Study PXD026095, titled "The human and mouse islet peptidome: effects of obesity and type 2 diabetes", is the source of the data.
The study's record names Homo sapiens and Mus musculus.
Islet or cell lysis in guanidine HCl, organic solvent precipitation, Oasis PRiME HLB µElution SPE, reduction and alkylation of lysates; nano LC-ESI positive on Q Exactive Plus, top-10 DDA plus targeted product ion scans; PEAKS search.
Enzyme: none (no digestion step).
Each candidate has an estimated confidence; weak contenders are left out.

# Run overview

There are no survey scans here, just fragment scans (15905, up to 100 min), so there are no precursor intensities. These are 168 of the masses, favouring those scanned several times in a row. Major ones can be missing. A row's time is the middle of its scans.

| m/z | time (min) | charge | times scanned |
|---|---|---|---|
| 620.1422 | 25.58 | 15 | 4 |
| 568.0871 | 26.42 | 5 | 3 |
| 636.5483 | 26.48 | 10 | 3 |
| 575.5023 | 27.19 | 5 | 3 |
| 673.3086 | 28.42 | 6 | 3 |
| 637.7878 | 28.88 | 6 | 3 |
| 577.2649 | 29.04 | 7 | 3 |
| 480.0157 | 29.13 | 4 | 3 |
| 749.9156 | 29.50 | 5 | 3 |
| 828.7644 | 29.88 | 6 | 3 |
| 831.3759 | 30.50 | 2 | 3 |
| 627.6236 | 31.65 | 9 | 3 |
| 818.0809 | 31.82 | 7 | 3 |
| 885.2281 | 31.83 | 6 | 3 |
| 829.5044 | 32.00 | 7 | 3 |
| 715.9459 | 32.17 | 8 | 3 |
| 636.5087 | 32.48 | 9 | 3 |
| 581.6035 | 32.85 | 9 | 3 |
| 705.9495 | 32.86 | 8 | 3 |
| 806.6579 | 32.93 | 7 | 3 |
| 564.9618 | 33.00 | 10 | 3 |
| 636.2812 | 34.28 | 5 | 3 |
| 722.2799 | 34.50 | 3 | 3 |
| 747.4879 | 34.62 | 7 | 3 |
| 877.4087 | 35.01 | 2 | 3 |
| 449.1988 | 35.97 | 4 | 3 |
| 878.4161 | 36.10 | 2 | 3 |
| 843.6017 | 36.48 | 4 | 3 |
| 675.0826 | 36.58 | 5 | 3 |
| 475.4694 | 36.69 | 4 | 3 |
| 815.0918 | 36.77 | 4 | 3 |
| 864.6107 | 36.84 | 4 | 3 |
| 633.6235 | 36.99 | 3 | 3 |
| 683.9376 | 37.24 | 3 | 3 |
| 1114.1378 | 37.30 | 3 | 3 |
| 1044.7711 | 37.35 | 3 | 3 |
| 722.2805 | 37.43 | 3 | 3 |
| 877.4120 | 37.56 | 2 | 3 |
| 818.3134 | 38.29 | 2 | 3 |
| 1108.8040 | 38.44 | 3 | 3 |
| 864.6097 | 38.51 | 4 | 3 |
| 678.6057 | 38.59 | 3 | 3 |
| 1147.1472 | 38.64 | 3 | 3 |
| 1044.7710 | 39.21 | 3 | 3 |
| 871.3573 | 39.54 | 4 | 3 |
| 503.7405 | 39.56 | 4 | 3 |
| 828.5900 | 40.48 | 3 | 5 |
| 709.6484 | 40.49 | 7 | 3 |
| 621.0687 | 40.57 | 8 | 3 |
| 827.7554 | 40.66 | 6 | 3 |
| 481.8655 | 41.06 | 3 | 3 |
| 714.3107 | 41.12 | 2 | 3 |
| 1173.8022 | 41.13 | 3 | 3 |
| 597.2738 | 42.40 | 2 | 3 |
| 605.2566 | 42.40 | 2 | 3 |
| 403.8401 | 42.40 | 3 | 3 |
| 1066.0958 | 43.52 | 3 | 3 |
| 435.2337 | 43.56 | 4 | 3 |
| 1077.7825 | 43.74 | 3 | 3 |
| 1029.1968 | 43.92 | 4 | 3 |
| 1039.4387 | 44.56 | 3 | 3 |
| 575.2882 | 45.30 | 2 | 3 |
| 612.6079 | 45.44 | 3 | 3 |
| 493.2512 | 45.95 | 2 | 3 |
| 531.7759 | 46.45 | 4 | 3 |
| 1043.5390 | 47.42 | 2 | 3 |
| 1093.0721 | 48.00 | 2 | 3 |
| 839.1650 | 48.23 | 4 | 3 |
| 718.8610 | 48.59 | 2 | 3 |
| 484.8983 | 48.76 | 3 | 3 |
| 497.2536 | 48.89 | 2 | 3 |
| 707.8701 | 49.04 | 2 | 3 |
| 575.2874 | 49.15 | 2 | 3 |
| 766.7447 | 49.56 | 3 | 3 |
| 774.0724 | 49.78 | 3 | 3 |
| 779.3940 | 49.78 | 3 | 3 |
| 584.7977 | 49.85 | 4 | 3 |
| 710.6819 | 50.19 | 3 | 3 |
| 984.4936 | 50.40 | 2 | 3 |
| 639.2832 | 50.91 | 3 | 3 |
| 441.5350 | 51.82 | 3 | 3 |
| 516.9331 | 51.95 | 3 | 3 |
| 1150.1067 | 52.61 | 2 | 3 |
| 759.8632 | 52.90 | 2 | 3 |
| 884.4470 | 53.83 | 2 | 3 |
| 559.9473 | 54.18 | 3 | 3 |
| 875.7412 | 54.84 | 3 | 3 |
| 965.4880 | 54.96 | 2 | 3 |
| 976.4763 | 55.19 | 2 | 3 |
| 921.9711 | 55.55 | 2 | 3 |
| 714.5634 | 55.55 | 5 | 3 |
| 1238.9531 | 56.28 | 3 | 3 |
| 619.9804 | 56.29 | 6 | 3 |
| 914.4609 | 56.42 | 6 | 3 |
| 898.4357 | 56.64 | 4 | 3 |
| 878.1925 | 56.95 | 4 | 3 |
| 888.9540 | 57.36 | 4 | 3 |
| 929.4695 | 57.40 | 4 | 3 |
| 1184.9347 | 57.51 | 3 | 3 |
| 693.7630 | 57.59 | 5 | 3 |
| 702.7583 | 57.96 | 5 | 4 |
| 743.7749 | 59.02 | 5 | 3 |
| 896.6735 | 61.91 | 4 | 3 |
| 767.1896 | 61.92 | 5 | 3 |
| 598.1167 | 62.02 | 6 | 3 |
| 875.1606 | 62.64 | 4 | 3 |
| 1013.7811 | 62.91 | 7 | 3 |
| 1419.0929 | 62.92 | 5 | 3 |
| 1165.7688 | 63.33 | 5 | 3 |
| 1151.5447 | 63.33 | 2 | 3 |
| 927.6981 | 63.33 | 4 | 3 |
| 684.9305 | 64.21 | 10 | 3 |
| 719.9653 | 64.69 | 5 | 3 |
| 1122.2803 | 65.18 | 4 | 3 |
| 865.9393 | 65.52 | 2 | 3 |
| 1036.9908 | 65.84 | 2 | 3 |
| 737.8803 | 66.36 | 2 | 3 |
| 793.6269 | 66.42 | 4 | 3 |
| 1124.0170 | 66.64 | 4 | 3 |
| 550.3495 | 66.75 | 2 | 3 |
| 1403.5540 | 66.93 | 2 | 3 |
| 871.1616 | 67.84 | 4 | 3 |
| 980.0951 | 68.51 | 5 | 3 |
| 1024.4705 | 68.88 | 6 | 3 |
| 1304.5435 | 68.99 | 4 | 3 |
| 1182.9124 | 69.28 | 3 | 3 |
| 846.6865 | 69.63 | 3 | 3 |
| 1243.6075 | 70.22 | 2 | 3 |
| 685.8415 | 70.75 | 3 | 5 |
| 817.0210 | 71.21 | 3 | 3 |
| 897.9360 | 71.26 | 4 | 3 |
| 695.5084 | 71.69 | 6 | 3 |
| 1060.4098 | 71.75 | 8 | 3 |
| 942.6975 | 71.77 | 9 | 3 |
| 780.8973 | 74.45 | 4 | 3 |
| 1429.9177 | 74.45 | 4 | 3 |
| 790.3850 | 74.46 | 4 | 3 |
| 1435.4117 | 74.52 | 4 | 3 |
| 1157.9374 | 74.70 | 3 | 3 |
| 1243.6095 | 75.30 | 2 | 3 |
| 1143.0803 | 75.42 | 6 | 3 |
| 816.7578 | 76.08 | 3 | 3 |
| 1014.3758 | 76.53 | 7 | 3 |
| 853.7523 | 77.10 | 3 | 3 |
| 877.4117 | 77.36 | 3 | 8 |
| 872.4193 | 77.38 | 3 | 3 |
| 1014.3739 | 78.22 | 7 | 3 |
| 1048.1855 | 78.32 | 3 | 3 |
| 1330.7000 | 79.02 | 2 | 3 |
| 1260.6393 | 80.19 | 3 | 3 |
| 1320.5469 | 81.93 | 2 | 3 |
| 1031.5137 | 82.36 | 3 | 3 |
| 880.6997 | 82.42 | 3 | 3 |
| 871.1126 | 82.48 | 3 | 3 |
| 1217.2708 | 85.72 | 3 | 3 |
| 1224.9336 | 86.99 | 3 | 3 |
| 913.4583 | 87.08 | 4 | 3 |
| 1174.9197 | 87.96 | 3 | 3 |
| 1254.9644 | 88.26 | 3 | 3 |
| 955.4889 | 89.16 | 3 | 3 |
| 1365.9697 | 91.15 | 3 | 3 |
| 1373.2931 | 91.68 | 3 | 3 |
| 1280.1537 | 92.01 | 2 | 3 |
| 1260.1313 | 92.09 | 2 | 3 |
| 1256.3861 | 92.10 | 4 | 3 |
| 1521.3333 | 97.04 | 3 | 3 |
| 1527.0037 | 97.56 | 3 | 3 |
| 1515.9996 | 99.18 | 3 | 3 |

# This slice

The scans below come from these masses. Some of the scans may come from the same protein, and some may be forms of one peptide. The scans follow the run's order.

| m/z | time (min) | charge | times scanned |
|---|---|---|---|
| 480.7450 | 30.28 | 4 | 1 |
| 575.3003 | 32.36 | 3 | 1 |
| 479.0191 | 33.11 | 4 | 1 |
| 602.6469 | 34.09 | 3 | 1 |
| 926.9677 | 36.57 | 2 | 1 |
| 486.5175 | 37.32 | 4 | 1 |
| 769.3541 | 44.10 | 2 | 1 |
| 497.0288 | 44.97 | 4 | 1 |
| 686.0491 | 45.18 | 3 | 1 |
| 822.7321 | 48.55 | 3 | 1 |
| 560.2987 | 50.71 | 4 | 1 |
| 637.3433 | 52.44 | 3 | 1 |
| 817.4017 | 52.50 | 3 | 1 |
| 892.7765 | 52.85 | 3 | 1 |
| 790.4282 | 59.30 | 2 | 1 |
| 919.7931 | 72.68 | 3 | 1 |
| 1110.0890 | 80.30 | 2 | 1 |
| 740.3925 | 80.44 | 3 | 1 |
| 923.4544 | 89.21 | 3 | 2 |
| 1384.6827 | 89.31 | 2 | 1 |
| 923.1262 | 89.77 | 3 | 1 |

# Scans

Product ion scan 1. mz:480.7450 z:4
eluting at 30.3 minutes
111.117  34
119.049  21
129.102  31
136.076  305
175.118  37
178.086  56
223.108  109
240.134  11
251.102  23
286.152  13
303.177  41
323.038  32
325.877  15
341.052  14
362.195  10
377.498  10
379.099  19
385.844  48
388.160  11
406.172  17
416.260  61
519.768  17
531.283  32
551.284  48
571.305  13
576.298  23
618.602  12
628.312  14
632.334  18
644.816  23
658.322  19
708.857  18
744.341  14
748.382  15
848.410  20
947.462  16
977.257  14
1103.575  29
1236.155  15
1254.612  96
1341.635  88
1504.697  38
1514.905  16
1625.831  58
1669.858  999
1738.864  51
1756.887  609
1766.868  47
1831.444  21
Fragment ions: y1 (175.12), y2 (303.18), y3 (416.26), y4 (531.28), y5 (632.33), y7 (848.41), y9 (1103.58), y11 2+ (658.32), y12 2+ (708.86), y14 (1669.86), y15 (1756.89), b2 (251.10), b11 2+ (644.82), b13 (1504.70), y2-NH3 (286.15), y6-NH3 (744.34), y15-H2O (1738.86), a2 (223.11), imm Y (136.08)
Proposed sequence: YSPRTPDRVSETDIQR (secure)

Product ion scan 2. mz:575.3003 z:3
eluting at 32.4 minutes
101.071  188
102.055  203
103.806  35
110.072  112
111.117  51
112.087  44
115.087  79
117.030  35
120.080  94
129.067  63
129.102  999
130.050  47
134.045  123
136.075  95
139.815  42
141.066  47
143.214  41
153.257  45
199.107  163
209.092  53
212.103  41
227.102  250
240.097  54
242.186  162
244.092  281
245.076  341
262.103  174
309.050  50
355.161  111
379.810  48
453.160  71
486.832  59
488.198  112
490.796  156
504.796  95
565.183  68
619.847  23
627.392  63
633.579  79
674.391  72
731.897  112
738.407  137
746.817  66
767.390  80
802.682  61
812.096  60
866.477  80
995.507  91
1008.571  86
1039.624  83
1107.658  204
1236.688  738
Fragment ions: y1 (134.05), y2 (262.10), y4 (488.20), b2 (242.19), b10 2+ (504.80), b11 (1107.66), b12 (1236.69), b14 2+ (731.90), y2-H2O (244.09), y2-NH3 (245.08), int. PEQ (355.16), imm Q (101.07), imm E (102.06)
Proposed sequence: LKAGEKPNGLVEPEQD (probable)

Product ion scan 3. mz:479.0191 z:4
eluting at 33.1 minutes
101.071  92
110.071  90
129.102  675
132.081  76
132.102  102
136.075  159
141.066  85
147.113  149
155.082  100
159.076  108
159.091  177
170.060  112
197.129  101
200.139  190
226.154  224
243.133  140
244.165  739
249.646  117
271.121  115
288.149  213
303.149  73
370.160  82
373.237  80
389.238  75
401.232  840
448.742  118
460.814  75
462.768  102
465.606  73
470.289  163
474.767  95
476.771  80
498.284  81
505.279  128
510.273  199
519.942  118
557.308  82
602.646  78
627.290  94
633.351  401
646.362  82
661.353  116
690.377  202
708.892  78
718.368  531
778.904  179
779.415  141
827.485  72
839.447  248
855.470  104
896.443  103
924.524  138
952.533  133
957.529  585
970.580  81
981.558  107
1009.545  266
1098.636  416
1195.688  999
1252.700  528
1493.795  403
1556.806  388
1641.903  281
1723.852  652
Fragment ions: y1 (147.11), y2 (244.17), y10 (1098.64), y11 (1195.69), y12 (1252.70), b2 (288.15), b3 (401.23), b4 (498.28), b4 2+ (249.65), b5 (661.35), b6 (718.37), b14 (1556.81), b14 2+ (778.90), b15 3+ (557.31), y1-H2O (129.10), y2-H2O (226.15), b2-NH3 (271.12), a3 (373.24), a4 (470.29), a5 (633.35), a6 (690.38), int. GP (155.08), imm Q (101.07), imm Y (136.08)
Proposed sequence: MRLPYGPGKSRANQIPK (secure)

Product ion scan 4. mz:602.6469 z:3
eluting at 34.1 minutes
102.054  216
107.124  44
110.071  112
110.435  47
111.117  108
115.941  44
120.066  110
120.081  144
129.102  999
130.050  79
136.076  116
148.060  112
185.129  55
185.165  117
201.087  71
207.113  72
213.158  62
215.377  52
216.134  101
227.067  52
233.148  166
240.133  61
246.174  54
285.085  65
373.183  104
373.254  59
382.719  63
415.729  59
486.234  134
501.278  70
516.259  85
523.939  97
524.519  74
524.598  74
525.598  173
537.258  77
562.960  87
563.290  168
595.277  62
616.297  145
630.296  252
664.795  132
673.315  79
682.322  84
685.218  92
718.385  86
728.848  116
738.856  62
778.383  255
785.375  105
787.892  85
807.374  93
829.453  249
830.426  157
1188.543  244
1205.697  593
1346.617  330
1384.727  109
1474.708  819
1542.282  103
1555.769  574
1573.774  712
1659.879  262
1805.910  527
Fragment ions: y1 (120.07), y2 (233.15), b3 (373.18), b4 (501.28), b5 (616.30), b9 2+ (537.26), b10 (1188.54), b11 2+ (630.30), b12 (1346.62), b13 (1474.71), b14 (1573.77), y1-H2O (102.05), b12-H2O 2+ (664.80), b13-H2O 2+ (728.85), b14-H2O (1555.77), b14-H2O 2+ (778.38), precursor (1805.91), int. VI-CO (185.17), int. VI (213.16), int. SK (216.13)
Proposed sequence: RESKDQLSEDASKVIT (secure)

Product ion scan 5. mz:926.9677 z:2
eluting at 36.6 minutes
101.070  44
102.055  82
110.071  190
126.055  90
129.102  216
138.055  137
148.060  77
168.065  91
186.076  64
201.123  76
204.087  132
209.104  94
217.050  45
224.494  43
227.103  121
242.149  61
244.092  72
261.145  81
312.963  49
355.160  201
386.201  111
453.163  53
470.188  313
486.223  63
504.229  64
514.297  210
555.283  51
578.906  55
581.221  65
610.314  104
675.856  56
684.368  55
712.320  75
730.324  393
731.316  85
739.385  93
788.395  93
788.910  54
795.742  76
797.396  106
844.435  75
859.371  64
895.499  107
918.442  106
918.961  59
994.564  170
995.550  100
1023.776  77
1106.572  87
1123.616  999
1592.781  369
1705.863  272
Fragment ions: y1 (148.06), y2 (261.15), y4 (504.23), y6 (730.32), y7 (859.37), b4 (386.20), b5 (514.30), b9 (895.50), b10 (994.56), b11 (1123.62), b14 2+ (739.39), b15 (1592.78), b16 (1705.86), y4-H2O (486.22), y6-H2O (712.32), b11-NH3 (1106.57), b15-NH3 2+ (788.40), b16-H2O 2+ (844.44), precursor-NH3 2+ (918.44), int. EP (227.10), int. QD (244.09), int. PEQ (355.16), int. PEQD (470.19), int. PNGLVE (610.31), imm Q (101.07), imm E (102.06)
Proposed sequence: KAGEKPNGLVEPEQDLE (secure)

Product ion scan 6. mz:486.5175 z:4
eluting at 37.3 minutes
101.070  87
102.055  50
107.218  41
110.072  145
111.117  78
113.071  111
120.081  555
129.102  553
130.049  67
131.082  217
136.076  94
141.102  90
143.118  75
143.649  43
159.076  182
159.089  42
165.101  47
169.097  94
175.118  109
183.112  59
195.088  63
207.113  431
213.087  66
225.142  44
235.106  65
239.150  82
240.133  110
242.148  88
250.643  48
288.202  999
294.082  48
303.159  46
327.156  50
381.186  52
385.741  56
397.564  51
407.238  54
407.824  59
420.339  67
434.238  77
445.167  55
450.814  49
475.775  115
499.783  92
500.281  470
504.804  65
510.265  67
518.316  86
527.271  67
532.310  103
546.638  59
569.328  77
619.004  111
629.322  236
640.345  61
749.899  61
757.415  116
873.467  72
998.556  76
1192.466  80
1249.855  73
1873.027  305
Fragment ions: y1 (175.12), y2 (288.20), y4 (500.28), y4 2+ (250.64), y5 (629.32), y6 (757.42), y8 (998.56), y8 2+ (499.78), y13 3+ (546.64), b2 (159.08), y7-H2O 2+ (434.24), a2 (131.08), int. SF-CO (207.11), int. PD (213.09), int. SF (235.11), int. QL (242.15), imm Q (101.07), imm E (102.06), imm F (120.08)
Proposed sequence: ASFQRNQLLQKEPDLR (secure)

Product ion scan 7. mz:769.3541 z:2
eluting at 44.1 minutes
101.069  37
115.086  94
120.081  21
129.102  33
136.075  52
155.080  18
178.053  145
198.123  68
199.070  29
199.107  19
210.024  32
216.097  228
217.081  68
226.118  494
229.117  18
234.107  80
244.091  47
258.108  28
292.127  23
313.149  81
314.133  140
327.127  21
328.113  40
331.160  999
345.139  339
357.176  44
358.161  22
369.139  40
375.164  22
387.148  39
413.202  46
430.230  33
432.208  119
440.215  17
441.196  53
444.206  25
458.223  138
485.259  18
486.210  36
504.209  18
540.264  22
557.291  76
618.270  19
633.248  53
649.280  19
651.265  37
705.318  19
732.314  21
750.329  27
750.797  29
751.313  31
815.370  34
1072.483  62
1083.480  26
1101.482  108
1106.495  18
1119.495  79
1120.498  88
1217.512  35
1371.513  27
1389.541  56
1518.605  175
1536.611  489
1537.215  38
Fragment ions: y2 (234.11), y3 (331.16), y4 (432.21), b2 (216.10), b3 (345.14), b4 (458.22), b5 (557.29), b7 (815.37), b9 (1106.50), y2-NH3 (217.08), y3-H2O (313.15), y3-NH3 (314.13), y6-H2O (705.32), b2-NH3 (199.07), b3-H2O (327.13), b3-NH3 (328.11), b4-H2O (440.22), b4-NH3 (441.20), b5-NH3 (540.26), a4 (430.23), int. PQ-CO (198.12), int. TP (199.11), int. PQ (226.12), int. VE (229.12), int. NE (244.09), int. EQ (258.11), int. QY (292.13), int. NEI (357.18), int. VEE (358.16), int. EEQ-H2O (369.14), int. EEQ (387.15), imm Q (101.07), imm Y (136.08)
Proposed sequence: TNEIVEEQYTPQS (secure)

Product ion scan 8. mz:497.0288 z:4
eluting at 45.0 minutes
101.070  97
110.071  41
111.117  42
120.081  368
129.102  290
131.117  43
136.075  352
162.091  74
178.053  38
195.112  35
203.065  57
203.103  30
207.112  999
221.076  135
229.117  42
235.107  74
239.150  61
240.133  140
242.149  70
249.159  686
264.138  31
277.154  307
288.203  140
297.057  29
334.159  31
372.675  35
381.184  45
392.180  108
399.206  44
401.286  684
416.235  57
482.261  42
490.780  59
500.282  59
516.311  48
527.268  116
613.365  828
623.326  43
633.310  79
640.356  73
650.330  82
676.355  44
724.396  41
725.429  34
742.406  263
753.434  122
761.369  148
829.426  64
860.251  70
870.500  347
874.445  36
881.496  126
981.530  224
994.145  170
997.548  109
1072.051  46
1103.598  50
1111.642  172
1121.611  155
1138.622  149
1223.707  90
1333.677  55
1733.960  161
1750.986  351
Fragment ions: y2 (288.20), y3 (401.29), y4 (516.31), y5 (613.37), y6 (742.41), y7 (870.50), y9 (1111.64), y14 (1750.99), b2 (235.11), b5 (633.31), b6 (761.37), b6 2+ (381.18), b7 (874.45), y6-H2O (724.40), y8-NH3 (981.53), y8-H2O 2+ (490.78), y14-NH3 (1733.96), b6-NH3 2+ (372.68), a2 (207.11), int. DL (229.12), int. QL (242.15), int. QRN (399.21), int. QRNQ (527.27), imm Q (101.07), imm F (120.08)
Proposed sequence: SFQRNQLLQKEPDLRL (secure)

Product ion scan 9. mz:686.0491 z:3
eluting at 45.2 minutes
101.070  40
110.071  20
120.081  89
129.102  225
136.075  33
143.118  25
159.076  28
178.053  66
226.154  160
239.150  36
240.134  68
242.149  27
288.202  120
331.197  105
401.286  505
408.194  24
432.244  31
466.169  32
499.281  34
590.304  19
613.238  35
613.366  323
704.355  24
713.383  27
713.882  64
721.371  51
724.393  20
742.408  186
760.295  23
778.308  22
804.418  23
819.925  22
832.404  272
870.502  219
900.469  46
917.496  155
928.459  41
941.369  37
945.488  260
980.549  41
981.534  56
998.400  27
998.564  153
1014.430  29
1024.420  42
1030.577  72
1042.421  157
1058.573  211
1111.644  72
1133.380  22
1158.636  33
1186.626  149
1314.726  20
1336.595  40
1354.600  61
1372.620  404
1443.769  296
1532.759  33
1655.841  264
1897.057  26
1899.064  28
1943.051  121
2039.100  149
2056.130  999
Compared with scan 8, the neutral mass is about 71.04 Da heavier. The peaks in common include that scan's y2, y3, y5, y6, y7 and y9. Shifted by that mass: that scan's b6 to 832.40 (b7 here), b7 to 945.49 (b8 here).
Fragment ions: y2 (288.20), y3 (401.29), y5 (613.37), y6 (742.41), y7 (870.50), y8 (998.56), y9 (1111.64), b2 (159.08), b5 (590.30), b7 (832.40), b8 (945.49), b9 (1058.57), b10 (1186.63), b11 (1314.73), b12 (1443.77), b14 (1655.84), y6-H2O (724.39), y8-H2O (980.55), y8-NH3 (981.53), b7-NH3 2+ (408.19), b8-NH3 (928.46), b12-H2O 2+ (713.38), a8 (917.50), a9 (1030.58), a10 (1158.64), precursor (2056.13), int. QL (242.15), imm Q (101.07), imm F (120.08)
Proposed sequence: ASFQRNQLLQKEPDLRL (secure)

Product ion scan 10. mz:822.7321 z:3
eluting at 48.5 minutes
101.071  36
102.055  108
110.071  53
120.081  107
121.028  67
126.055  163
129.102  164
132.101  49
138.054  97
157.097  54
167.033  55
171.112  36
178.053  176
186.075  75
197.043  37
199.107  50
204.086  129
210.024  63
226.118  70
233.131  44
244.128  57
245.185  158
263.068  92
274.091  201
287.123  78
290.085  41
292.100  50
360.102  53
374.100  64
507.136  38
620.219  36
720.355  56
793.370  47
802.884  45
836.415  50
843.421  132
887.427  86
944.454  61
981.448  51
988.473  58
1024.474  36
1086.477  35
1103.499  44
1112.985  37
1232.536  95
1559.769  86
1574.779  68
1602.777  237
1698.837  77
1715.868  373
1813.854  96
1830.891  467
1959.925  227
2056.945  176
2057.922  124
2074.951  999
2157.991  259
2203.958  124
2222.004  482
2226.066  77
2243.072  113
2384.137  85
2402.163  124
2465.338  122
Fragment ions: y1 (132.10), y2 (245.19), b2 (157.10), b3 (244.13), b8 (843.42), b9 (944.45), b13 2+ (720.36), b14 (1602.78), b15 (1715.87), b16 (1830.89), b17 (1959.93), b18 (2074.95), b19 (2222.00), y13-CH4SO (1559.77), y18-NH3 2+ (1103.50), b3-H2O (226.12), b10-NH3 (1024.47), b14-NH3 2+ (793.37), b15-NH3 (1698.84), b16-NH3 (1813.85), b18-H2O (2056.95), b18-NH3 (2057.92), b19-CH4SO (2157.99), b19-H2O (2203.96), a2 (129.10), a14 (1574.78), int. TP-CO (171.11), int. TP (199.11), int. DM[Oxidation] (263.07), int. DED (360.10), int. DEDM[Oxidation] (507.14), imm Q (101.07), imm E (102.06)
Proposed sequence: VGSLKNEDTPNRQYLDEDM[Oxidation]LL (secure)

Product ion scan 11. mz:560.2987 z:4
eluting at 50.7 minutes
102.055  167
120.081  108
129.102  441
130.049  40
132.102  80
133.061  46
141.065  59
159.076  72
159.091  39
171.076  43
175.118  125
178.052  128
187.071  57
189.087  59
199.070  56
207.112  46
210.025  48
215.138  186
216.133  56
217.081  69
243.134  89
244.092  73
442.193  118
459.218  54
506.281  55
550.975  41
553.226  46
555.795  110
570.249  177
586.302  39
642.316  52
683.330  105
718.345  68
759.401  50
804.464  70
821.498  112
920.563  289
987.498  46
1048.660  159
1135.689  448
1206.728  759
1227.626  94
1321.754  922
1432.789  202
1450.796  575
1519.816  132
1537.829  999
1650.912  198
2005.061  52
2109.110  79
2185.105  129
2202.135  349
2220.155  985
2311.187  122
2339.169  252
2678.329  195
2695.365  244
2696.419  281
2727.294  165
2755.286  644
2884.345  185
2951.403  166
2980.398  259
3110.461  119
Fragment ions: y1 (175.12), y6 (821.50), y7 (920.56), y8 (1048.66), y9 (1135.69), y10 (1206.73), y11 (1321.75), y12 (1450.80), y13 (1537.83), y14 (1650.91), y14 3+ (550.98), y17 4+ (506.28), y18 (2109.11), b2 (217.08), y6-NH3 (804.46), y12-H2O (1432.79), y13-H2O (1519.82), y17-NH3 (2005.06), b2-H2O (199.07), b4-H2O (442.19), b5-H2O (570.25), b6-H2O (683.33), a1 (102.06), a2 (189.09), precursor-H2O 4+ (555.80), int. AS-H2O (141.07), int. AS (159.08), int. DA (187.07), int. IT (215.14), int. SK (216.13), int. DQ (244.09), int. SKDQ (459.22)
Proposed sequence: ESKDQLSEDASKVITYLRR (secure)

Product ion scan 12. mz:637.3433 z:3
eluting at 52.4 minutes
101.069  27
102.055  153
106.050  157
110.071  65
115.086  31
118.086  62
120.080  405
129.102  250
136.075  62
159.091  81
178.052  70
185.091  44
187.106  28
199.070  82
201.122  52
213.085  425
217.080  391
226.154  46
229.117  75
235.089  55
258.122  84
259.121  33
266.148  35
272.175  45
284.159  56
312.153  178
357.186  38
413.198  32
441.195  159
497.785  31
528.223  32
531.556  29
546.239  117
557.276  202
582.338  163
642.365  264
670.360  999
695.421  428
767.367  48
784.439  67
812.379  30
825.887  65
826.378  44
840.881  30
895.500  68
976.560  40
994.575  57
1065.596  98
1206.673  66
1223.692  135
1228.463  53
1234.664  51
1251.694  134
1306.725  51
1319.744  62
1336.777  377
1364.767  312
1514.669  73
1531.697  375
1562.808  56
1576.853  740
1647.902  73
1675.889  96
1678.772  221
Fragment ions: y1 (106.05), y2 (235.09), y5 (546.24), b5 (557.28), b6 (670.36), b8 (895.50), b9 (994.58), b9 2+ (497.79), b10 (1065.60), b11 (1251.69), b12 (1364.77), b14 (1576.85), b15 (1675.89), y2-H2O (217.08), y5-H2O (528.22), b9-H2O (976.56), b11-NH3 (1234.66), a6 (642.37), a11 (1223.69), a12 (1336.78), int. PD-CO (185.09), int. VE-CO (201.12), int. PD (213.09), int. PK (226.15), int. VE (229.12), int. AW (258.12), int. PDV (312.15), int. PDVE (441.20), int. PKVAW (582.34), int. PKVAWI (695.42), imm Q (101.07), imm E (102.06), imm W (159.09)
Proposed sequence: SRANQIPKVAWIPDVES (secure)

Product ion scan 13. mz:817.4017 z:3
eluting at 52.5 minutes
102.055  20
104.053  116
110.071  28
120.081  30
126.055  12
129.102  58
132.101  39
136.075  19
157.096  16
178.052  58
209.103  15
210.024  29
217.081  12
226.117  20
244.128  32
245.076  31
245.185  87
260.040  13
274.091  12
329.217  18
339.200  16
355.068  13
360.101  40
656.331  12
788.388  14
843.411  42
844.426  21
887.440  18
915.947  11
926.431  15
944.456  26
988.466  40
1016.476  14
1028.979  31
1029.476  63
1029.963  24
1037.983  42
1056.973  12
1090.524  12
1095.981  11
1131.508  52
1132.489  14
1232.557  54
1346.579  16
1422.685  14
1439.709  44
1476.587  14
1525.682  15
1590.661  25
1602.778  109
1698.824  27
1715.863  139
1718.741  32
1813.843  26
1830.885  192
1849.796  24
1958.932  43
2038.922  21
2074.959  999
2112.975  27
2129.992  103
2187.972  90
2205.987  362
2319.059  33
Against scan 10, this peptide measures about 15.99 Da lighter. The peaks in common include that scan's b8, b9, b14, b15, b16, b18, y1 and y2. Shifted by that mass: scan 10's b19 to 2205.99.
Fragment ions: y1 (132.10), y2 (245.19), y15 2+ (926.43), b2 (157.10), b3 (244.13), b8 (843.41), b9 (944.46), b12 2+ (656.33), b13 (1439.71), b14 (1602.78), b15 (1715.86), b16 (1830.89), b16 2+ (915.95), b18 (2074.96), b18 2+ (1037.98), b19 (2205.99), b20 (2319.06), b3-H2O (226.12), b4-H2O (339.20), b13-NH3 (1422.69), b15-NH3 (1698.82), b16-NH3 (1813.84), b18-H2O 2+ (1028.98), b18-NH3 2+ (1029.48), b19-H2O (2187.97), a2 (129.10), int. DT (217.08), int. ED (245.08), int. SLK (329.22), int. DED (360.10), imm E (102.06), imm M (104.05), imm Y (136.08)
Proposed sequence: VGSLKNEDTPNRQYLDEDMLL (secure)

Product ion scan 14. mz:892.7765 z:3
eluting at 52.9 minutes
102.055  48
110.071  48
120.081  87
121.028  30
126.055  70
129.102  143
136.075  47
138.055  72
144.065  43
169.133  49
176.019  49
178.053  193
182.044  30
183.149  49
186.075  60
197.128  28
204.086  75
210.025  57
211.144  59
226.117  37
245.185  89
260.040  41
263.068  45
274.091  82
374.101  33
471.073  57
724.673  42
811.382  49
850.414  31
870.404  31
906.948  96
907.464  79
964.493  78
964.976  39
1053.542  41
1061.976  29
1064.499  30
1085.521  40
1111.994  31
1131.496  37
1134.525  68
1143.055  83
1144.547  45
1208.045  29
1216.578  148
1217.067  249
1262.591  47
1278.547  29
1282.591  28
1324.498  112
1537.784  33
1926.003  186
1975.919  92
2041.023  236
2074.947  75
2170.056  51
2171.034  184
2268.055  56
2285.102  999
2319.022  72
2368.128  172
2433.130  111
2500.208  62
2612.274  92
Against scan 10, this peptide measures about 210.13 Da heavier. Shared peaks include scan 10's y2. Moved by the same mass: scan 10's b8 to 1053.54 (b10 here), b15 to 1926.00 (b17 here), b16 to 2041.02 (b18 here), b17 to 2170.06 (b19 here), b18 to 2285.10 (b20 here).
Fragment ions: y2 (245.19), b2 (211.14), b10 (1053.54), b16 2+ (906.95), b17 (1926.00), b18 (2041.02), b19 (2170.06), b19 2+ (1085.52), b20 (2285.10), b20 2+ (1143.06), b21 2+ (1216.58), b20-NH3 (2268.06), b20-NH3 2+ (1134.53), b21-CH4SO (2368.13), b21-NH3 2+ (1208.05), a2 (183.15), int. PV-CO (169.13), int. PV (197.13), int. DM[Oxidation] (263.07), imm E (102.06), imm Y (136.08)
Proposed sequence: IPVGSLKNEDTPNRQYLDEDM[Oxidation]LL (probable)

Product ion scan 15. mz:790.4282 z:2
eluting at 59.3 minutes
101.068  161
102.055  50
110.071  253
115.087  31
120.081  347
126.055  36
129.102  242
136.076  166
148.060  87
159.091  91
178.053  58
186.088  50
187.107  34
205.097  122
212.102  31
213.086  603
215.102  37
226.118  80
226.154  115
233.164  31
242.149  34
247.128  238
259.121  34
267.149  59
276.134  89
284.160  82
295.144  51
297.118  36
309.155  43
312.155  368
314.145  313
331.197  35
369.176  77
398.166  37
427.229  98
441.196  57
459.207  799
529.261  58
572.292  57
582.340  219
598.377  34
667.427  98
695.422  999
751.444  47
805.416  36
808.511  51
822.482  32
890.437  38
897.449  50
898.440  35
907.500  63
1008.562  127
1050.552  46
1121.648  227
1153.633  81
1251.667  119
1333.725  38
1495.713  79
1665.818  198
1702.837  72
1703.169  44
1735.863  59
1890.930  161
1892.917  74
Fragment ions: y1 (148.06), y2 (247.13), y4 (459.21), y5 (572.29), y10 (1153.63), b2 (186.09), b3 (314.15), b4 (427.23), b7 (751.44), b8 (822.48), b9 (1008.56), b10 (1121.65), b12 (1333.73), y4-H2O (441.20), b3-NH3 (297.12), int. PDV (312.16), int. PKVAW (582.34), int. PKVAWI (695.42), imm E (102.06), imm W (159.09)
Proposed sequence: ANQIPKVAWIPDVE (secure)

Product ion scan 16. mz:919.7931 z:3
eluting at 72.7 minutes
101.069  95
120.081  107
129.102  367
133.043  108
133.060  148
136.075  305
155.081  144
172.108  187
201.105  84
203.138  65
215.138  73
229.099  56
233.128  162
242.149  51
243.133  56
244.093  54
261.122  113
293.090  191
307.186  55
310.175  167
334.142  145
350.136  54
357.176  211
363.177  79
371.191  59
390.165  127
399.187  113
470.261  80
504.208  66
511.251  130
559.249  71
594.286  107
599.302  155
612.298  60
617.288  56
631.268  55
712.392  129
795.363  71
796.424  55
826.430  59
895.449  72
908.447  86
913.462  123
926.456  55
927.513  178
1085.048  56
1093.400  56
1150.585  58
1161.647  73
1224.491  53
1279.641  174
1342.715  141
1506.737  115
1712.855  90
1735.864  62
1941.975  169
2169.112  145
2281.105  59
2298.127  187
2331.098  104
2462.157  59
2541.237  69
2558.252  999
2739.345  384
Fragment ions: y2 (310.18), y11 (1342.72), y16 (1941.98), y18 (2169.11), y18 2+ (1085.05), y19 (2298.13), y21 (2558.25), y21 2+ (1279.64), y19-NH3 (2281.11), y21-NH3 (2541.24), b20-H2O (2331.10), a2 (172.11), int. GEY (350.14), int. ENL (357.18), int. QEL (371.19), int. PYE (390.17), int. PYEN (504.21), int. PYENL (617.29), imm Y (136.08)
Proposed sequence: QAPYENLNDQELGEYLARMLVKY (probable)

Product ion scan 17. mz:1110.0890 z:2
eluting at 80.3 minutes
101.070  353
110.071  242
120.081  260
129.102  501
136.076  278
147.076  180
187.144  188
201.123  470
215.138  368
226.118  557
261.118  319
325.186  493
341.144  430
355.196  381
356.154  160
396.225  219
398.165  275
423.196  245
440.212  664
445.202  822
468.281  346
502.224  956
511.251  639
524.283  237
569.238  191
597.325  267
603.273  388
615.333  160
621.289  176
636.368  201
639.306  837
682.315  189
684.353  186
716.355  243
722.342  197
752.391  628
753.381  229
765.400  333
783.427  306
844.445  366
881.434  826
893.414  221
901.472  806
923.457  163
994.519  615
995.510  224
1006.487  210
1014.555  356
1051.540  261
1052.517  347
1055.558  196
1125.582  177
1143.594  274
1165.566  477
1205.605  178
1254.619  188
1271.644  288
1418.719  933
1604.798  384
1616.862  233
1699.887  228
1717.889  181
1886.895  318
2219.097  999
Fragment ions: y1 (147.08), y2 (261.12), y4 (445.20), y5 (502.22), y6 (603.27), y7 (716.36), y8 (844.45), y9 (901.47), y10 (1014.56), y11 (1143.59), y12 (1271.64), y13 (1418.72), b2 (201.12), b6 (615.33), b11 (1205.61), y11-H2O (1125.58), y12-NH3 (1254.62), b4-H2O (355.20), b5-H2O (468.28), b6-H2O (597.33), b7-H2O (684.35), b8-H2O (783.43), int. TL-CO (187.14), int. TL (215.14), int. GPSN (356.15), imm Q (101.07), imm F (120.08)
Proposed sequence: SLATLESVFQELGKLTGPSNQ (probable)

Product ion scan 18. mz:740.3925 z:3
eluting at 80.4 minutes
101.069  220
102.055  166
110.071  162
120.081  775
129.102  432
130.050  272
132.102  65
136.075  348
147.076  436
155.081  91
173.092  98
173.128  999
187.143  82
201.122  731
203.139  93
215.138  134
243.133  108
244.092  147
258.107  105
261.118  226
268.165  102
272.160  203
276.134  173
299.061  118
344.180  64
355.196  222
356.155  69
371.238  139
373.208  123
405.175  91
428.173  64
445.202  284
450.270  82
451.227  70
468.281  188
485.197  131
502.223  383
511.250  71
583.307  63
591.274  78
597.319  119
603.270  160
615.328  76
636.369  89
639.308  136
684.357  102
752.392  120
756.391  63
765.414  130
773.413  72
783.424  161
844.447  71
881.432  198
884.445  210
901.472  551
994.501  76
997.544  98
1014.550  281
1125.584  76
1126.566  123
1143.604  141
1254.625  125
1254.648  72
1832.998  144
Same neutral mass as scan 17, at another charge and at about the same time. The peaks in common include that scan's y2, y4, y5, y6, y8, y9, y10 and y11.
Fragment ions: y1 (147.08), y2 (261.12), y4 (445.20), y5 (502.22), y6 (603.27), y8 (844.45), y9 (901.47), y10 (1014.55), y11 (1143.60), b2 (201.12), b3 (272.16), b4 (373.21), b6 (615.33), y1-NH3 (130.05), y2-NH3 (244.09), y4-NH3 (428.17), y5-NH3 (485.20), y9-NH3 (884.45), y11-H2O (1125.58), y11-NH3 (1126.57), y12-NH3 (1254.63), b4-H2O (355.20), b5-H2O (468.28), b6-H2O (597.32), b7-H2O (684.36), b8-H2O (783.42), a2 (173.13), int. GP (155.08), int. AT (173.09), int. TL-CO (187.14), int. TL (215.14), int. LE (243.13), int. QE (258.11), int. FQ (276.13), int. TLE (344.18), int. GPSN (356.16), int. FQE (405.18), imm Q (101.07), imm E (102.06), imm F (120.08)
Proposed sequence: SLATLESVFQELGKLTGPSNQ (secure)

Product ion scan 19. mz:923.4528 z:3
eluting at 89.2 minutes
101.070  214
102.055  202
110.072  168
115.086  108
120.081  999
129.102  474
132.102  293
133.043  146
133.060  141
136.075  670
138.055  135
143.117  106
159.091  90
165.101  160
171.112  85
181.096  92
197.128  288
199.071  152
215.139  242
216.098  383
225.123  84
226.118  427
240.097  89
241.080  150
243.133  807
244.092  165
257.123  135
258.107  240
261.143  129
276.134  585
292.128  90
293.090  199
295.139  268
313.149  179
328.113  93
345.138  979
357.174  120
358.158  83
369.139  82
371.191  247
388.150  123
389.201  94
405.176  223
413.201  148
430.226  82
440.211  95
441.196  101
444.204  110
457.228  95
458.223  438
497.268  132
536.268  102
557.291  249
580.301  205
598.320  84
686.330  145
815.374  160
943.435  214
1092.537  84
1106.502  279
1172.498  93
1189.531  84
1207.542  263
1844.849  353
Compared with scan 7, this peptide measures about 1230.64 Da heavier. The peaks in common include that scan's b2, b3, b4, b5, b7 and b9.
Fragment ions: y1 (132.10), y2 (261.14), y3 (389.20), y4 (536.27), b2 (216.10), b3 (345.14), b4 (458.22), b5 (557.29), b6 (686.33), b7 (815.37), b8 (943.44), b9 (1106.50), b10 (1207.54), y2-H2O (243.13), y3-H2O (371.19), b2-NH3 (199.07), b3-NH3 (328.11), b4-H2O (440.21), b4-NH3 (441.20), b10-H2O (1189.53), a4 (430.23), int. TL-H2O (197.13), int. TL (215.14), int. PQ (226.12), int. EQ-H2O (240.10), int. NE (244.09), int. EQ (258.11), int. FQ (276.13), int. QY (292.13), int. PQS-H2O (295.14), int. PQS (313.15), int. NEI (357.17), int. VEE (358.16), int. FQE (405.18), int. PQSLA (497.27), int. PQSLAT (598.32), imm Q (101.07), imm E (102.06), imm F (120.08), imm Y (136.08)
Proposed sequence: TNEIVEEQYTPQSLATLESVFQEL (secure)

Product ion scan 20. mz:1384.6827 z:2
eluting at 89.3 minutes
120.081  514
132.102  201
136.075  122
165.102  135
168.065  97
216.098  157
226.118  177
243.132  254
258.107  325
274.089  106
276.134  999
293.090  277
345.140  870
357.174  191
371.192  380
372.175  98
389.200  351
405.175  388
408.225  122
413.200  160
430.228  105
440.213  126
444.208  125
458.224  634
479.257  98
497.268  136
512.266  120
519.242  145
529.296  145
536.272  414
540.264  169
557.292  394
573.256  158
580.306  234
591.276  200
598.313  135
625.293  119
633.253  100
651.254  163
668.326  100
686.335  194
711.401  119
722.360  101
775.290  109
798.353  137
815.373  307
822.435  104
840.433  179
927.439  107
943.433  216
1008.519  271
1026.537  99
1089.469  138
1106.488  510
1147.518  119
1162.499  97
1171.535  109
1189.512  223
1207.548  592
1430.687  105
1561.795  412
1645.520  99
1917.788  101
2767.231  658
Same neutral mass as scan 19, at another charge and at about the same time. Recurring here: scan 19's b6, b7, b8, b9, b10, y1, y3 and y4.
Fragment ions: y1 (132.10), y3 (389.20), y4 (536.27), y6 (722.36), y14 (1561.80), b2 (216.10), b3 (345.14), b4 (458.22), b5 (557.29), b6 (686.34), b7 (815.37), b8 (943.43), b9 (1106.49), b10 (1207.55), y2-H2O (243.13), y3-H2O (371.19), y3-NH3 (372.18), y4-NH3 (519.24), b4-H2O (440.21), b5-NH3 (540.26), b6-H2O (668.33), b7-NH3 (798.35), b9-NH3 (1089.47), a4 (430.23), a5 (529.30), int. PQ (226.12), int. EQ (258.11), int. FQ (276.13), int. NEI (357.17), int. FQE (405.18), int. PQSLA (497.27), imm F (120.08), imm Y (136.08)
Proposed sequence: TNEIVEEQYTPQSLATLESVFQEL (secure)

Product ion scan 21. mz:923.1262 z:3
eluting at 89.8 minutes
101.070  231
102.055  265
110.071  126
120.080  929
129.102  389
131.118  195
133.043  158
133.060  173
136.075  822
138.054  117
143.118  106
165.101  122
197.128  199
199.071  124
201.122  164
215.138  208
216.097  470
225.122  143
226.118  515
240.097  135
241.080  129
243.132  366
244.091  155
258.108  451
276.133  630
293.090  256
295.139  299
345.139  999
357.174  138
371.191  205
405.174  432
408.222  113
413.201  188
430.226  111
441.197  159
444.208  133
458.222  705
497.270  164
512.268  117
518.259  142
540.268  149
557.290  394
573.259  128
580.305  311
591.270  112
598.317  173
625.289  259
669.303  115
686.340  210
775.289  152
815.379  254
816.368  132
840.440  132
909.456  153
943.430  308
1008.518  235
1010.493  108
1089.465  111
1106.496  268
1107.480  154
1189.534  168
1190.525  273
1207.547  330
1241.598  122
Compared with scan 19, this peptide measures about 0.98 Da lighter. The peaks in common include scan 19's b3, b4, b5, b6, b7, b8, b9 and b10. Shifted by that mass: scan 19's y1 to 131.12.
Fragment ions: y1 (131.12), b2 (216.10), b3 (345.14), b4 (458.22), b5 (557.29), b6 (686.34), b7 (815.38), b8 (943.43), b9 (1106.50), b10 (1207.55), y3-NH3 (371.19), y4-NH3 (518.26), b2-NH3 (199.07), b4-NH3 (441.20), b5-NH3 (540.27), b6-NH3 (669.30), b9-NH3 (1089.47), b10-H2O (1189.53), b10-NH3 (1190.53), a4 (430.23), int. TL-H2O (197.13), int. SL (201.12), int. TL (215.14), int. EI-H2O (225.12), int. PQ (226.12), int. EQ-H2O (240.10), int. EI (243.13), int. NE (244.09), int. EQ (258.11), int. FQ (276.13), int. NEI (357.17), int. FQE (405.17), int. PQSLA (497.27), int. PQSLAT (598.32), imm Q (101.07), imm E (102.06), imm F (120.08), imm Y (136.08)
Proposed sequence: TNEIVEEQYTPQSLATLESVFQEL-[Amidated] (probable)

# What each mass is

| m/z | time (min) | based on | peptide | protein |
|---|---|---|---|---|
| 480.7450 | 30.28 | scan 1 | YSPRTPDRVSETDIQR | Scg5 |
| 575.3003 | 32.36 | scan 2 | LKAGEKPNGLVEPEQD | Scg2 |
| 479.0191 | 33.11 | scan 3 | MRLPYGPGKSRANQIPK | Scg2 |
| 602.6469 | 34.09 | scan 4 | RESKDQLSEDASKVIT | Scg2 |
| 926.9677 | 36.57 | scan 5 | KAGEKPNGLVEPEQDLE | Scg2 |
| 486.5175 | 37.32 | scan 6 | ASFQRNQLLQKEPDLR | Scg2 |
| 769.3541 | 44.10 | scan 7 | TNEIVEEQYTPQS | Scg2 |
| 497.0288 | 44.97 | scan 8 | SFQRNQLLQKEPDLRL | Scg2 |
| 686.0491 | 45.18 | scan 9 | ASFQRNQLLQKEPDLRL | Scg2 |
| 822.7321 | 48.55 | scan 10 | VGSLKNEDTPNRQYLDEDM[Oxidation]LL | Scg2 |
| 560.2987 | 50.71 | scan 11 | ESKDQLSEDASKVITYLRR | Scg2 |
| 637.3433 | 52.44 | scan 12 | SRANQIPKVAWIPDVES | Scg2 |
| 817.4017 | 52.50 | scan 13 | VGSLKNEDTPNRQYLDEDMLL | Scg2 |
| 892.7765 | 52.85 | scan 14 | IPVGSLKNEDTPNRQYLDEDM[Oxidation]LL | Scg2 |
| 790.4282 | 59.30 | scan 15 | ANQIPKVAWIPDVE | Scg2 |
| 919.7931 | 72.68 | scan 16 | QAPYENLNDQELGEYLARMLVKY | Scg2 |
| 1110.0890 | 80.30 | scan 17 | SLATLESVFQELGKLTGPSNQ | Scg2 |
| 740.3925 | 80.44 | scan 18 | SLATLESVFQELGKLTGPSNQ | Scg2 |
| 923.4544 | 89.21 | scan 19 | TNEIVEEQYTPQSLATLESVFQEL | Scg2 |
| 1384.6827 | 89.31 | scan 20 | TNEIVEEQYTPQSLATLESVFQEL | Scg2 |
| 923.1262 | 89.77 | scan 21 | TNEIVEEQYTPQSLATLESVFQEL-[Amidated] | Scg2 |

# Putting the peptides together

- Scans 2, 3, 4, 5, 6, 7, 8, 9, 10, 11, 12, 13, 14, 15, 16, 17, 18, 19, 20 and 21: 16 peptides of Secretogranin-2 (Scg2, Q03517, Mus musculus). These scans cover residues 28-44, 184-216, 299-318, 371-388, 466-491, 493-515 and 569-591 of its 617 residues.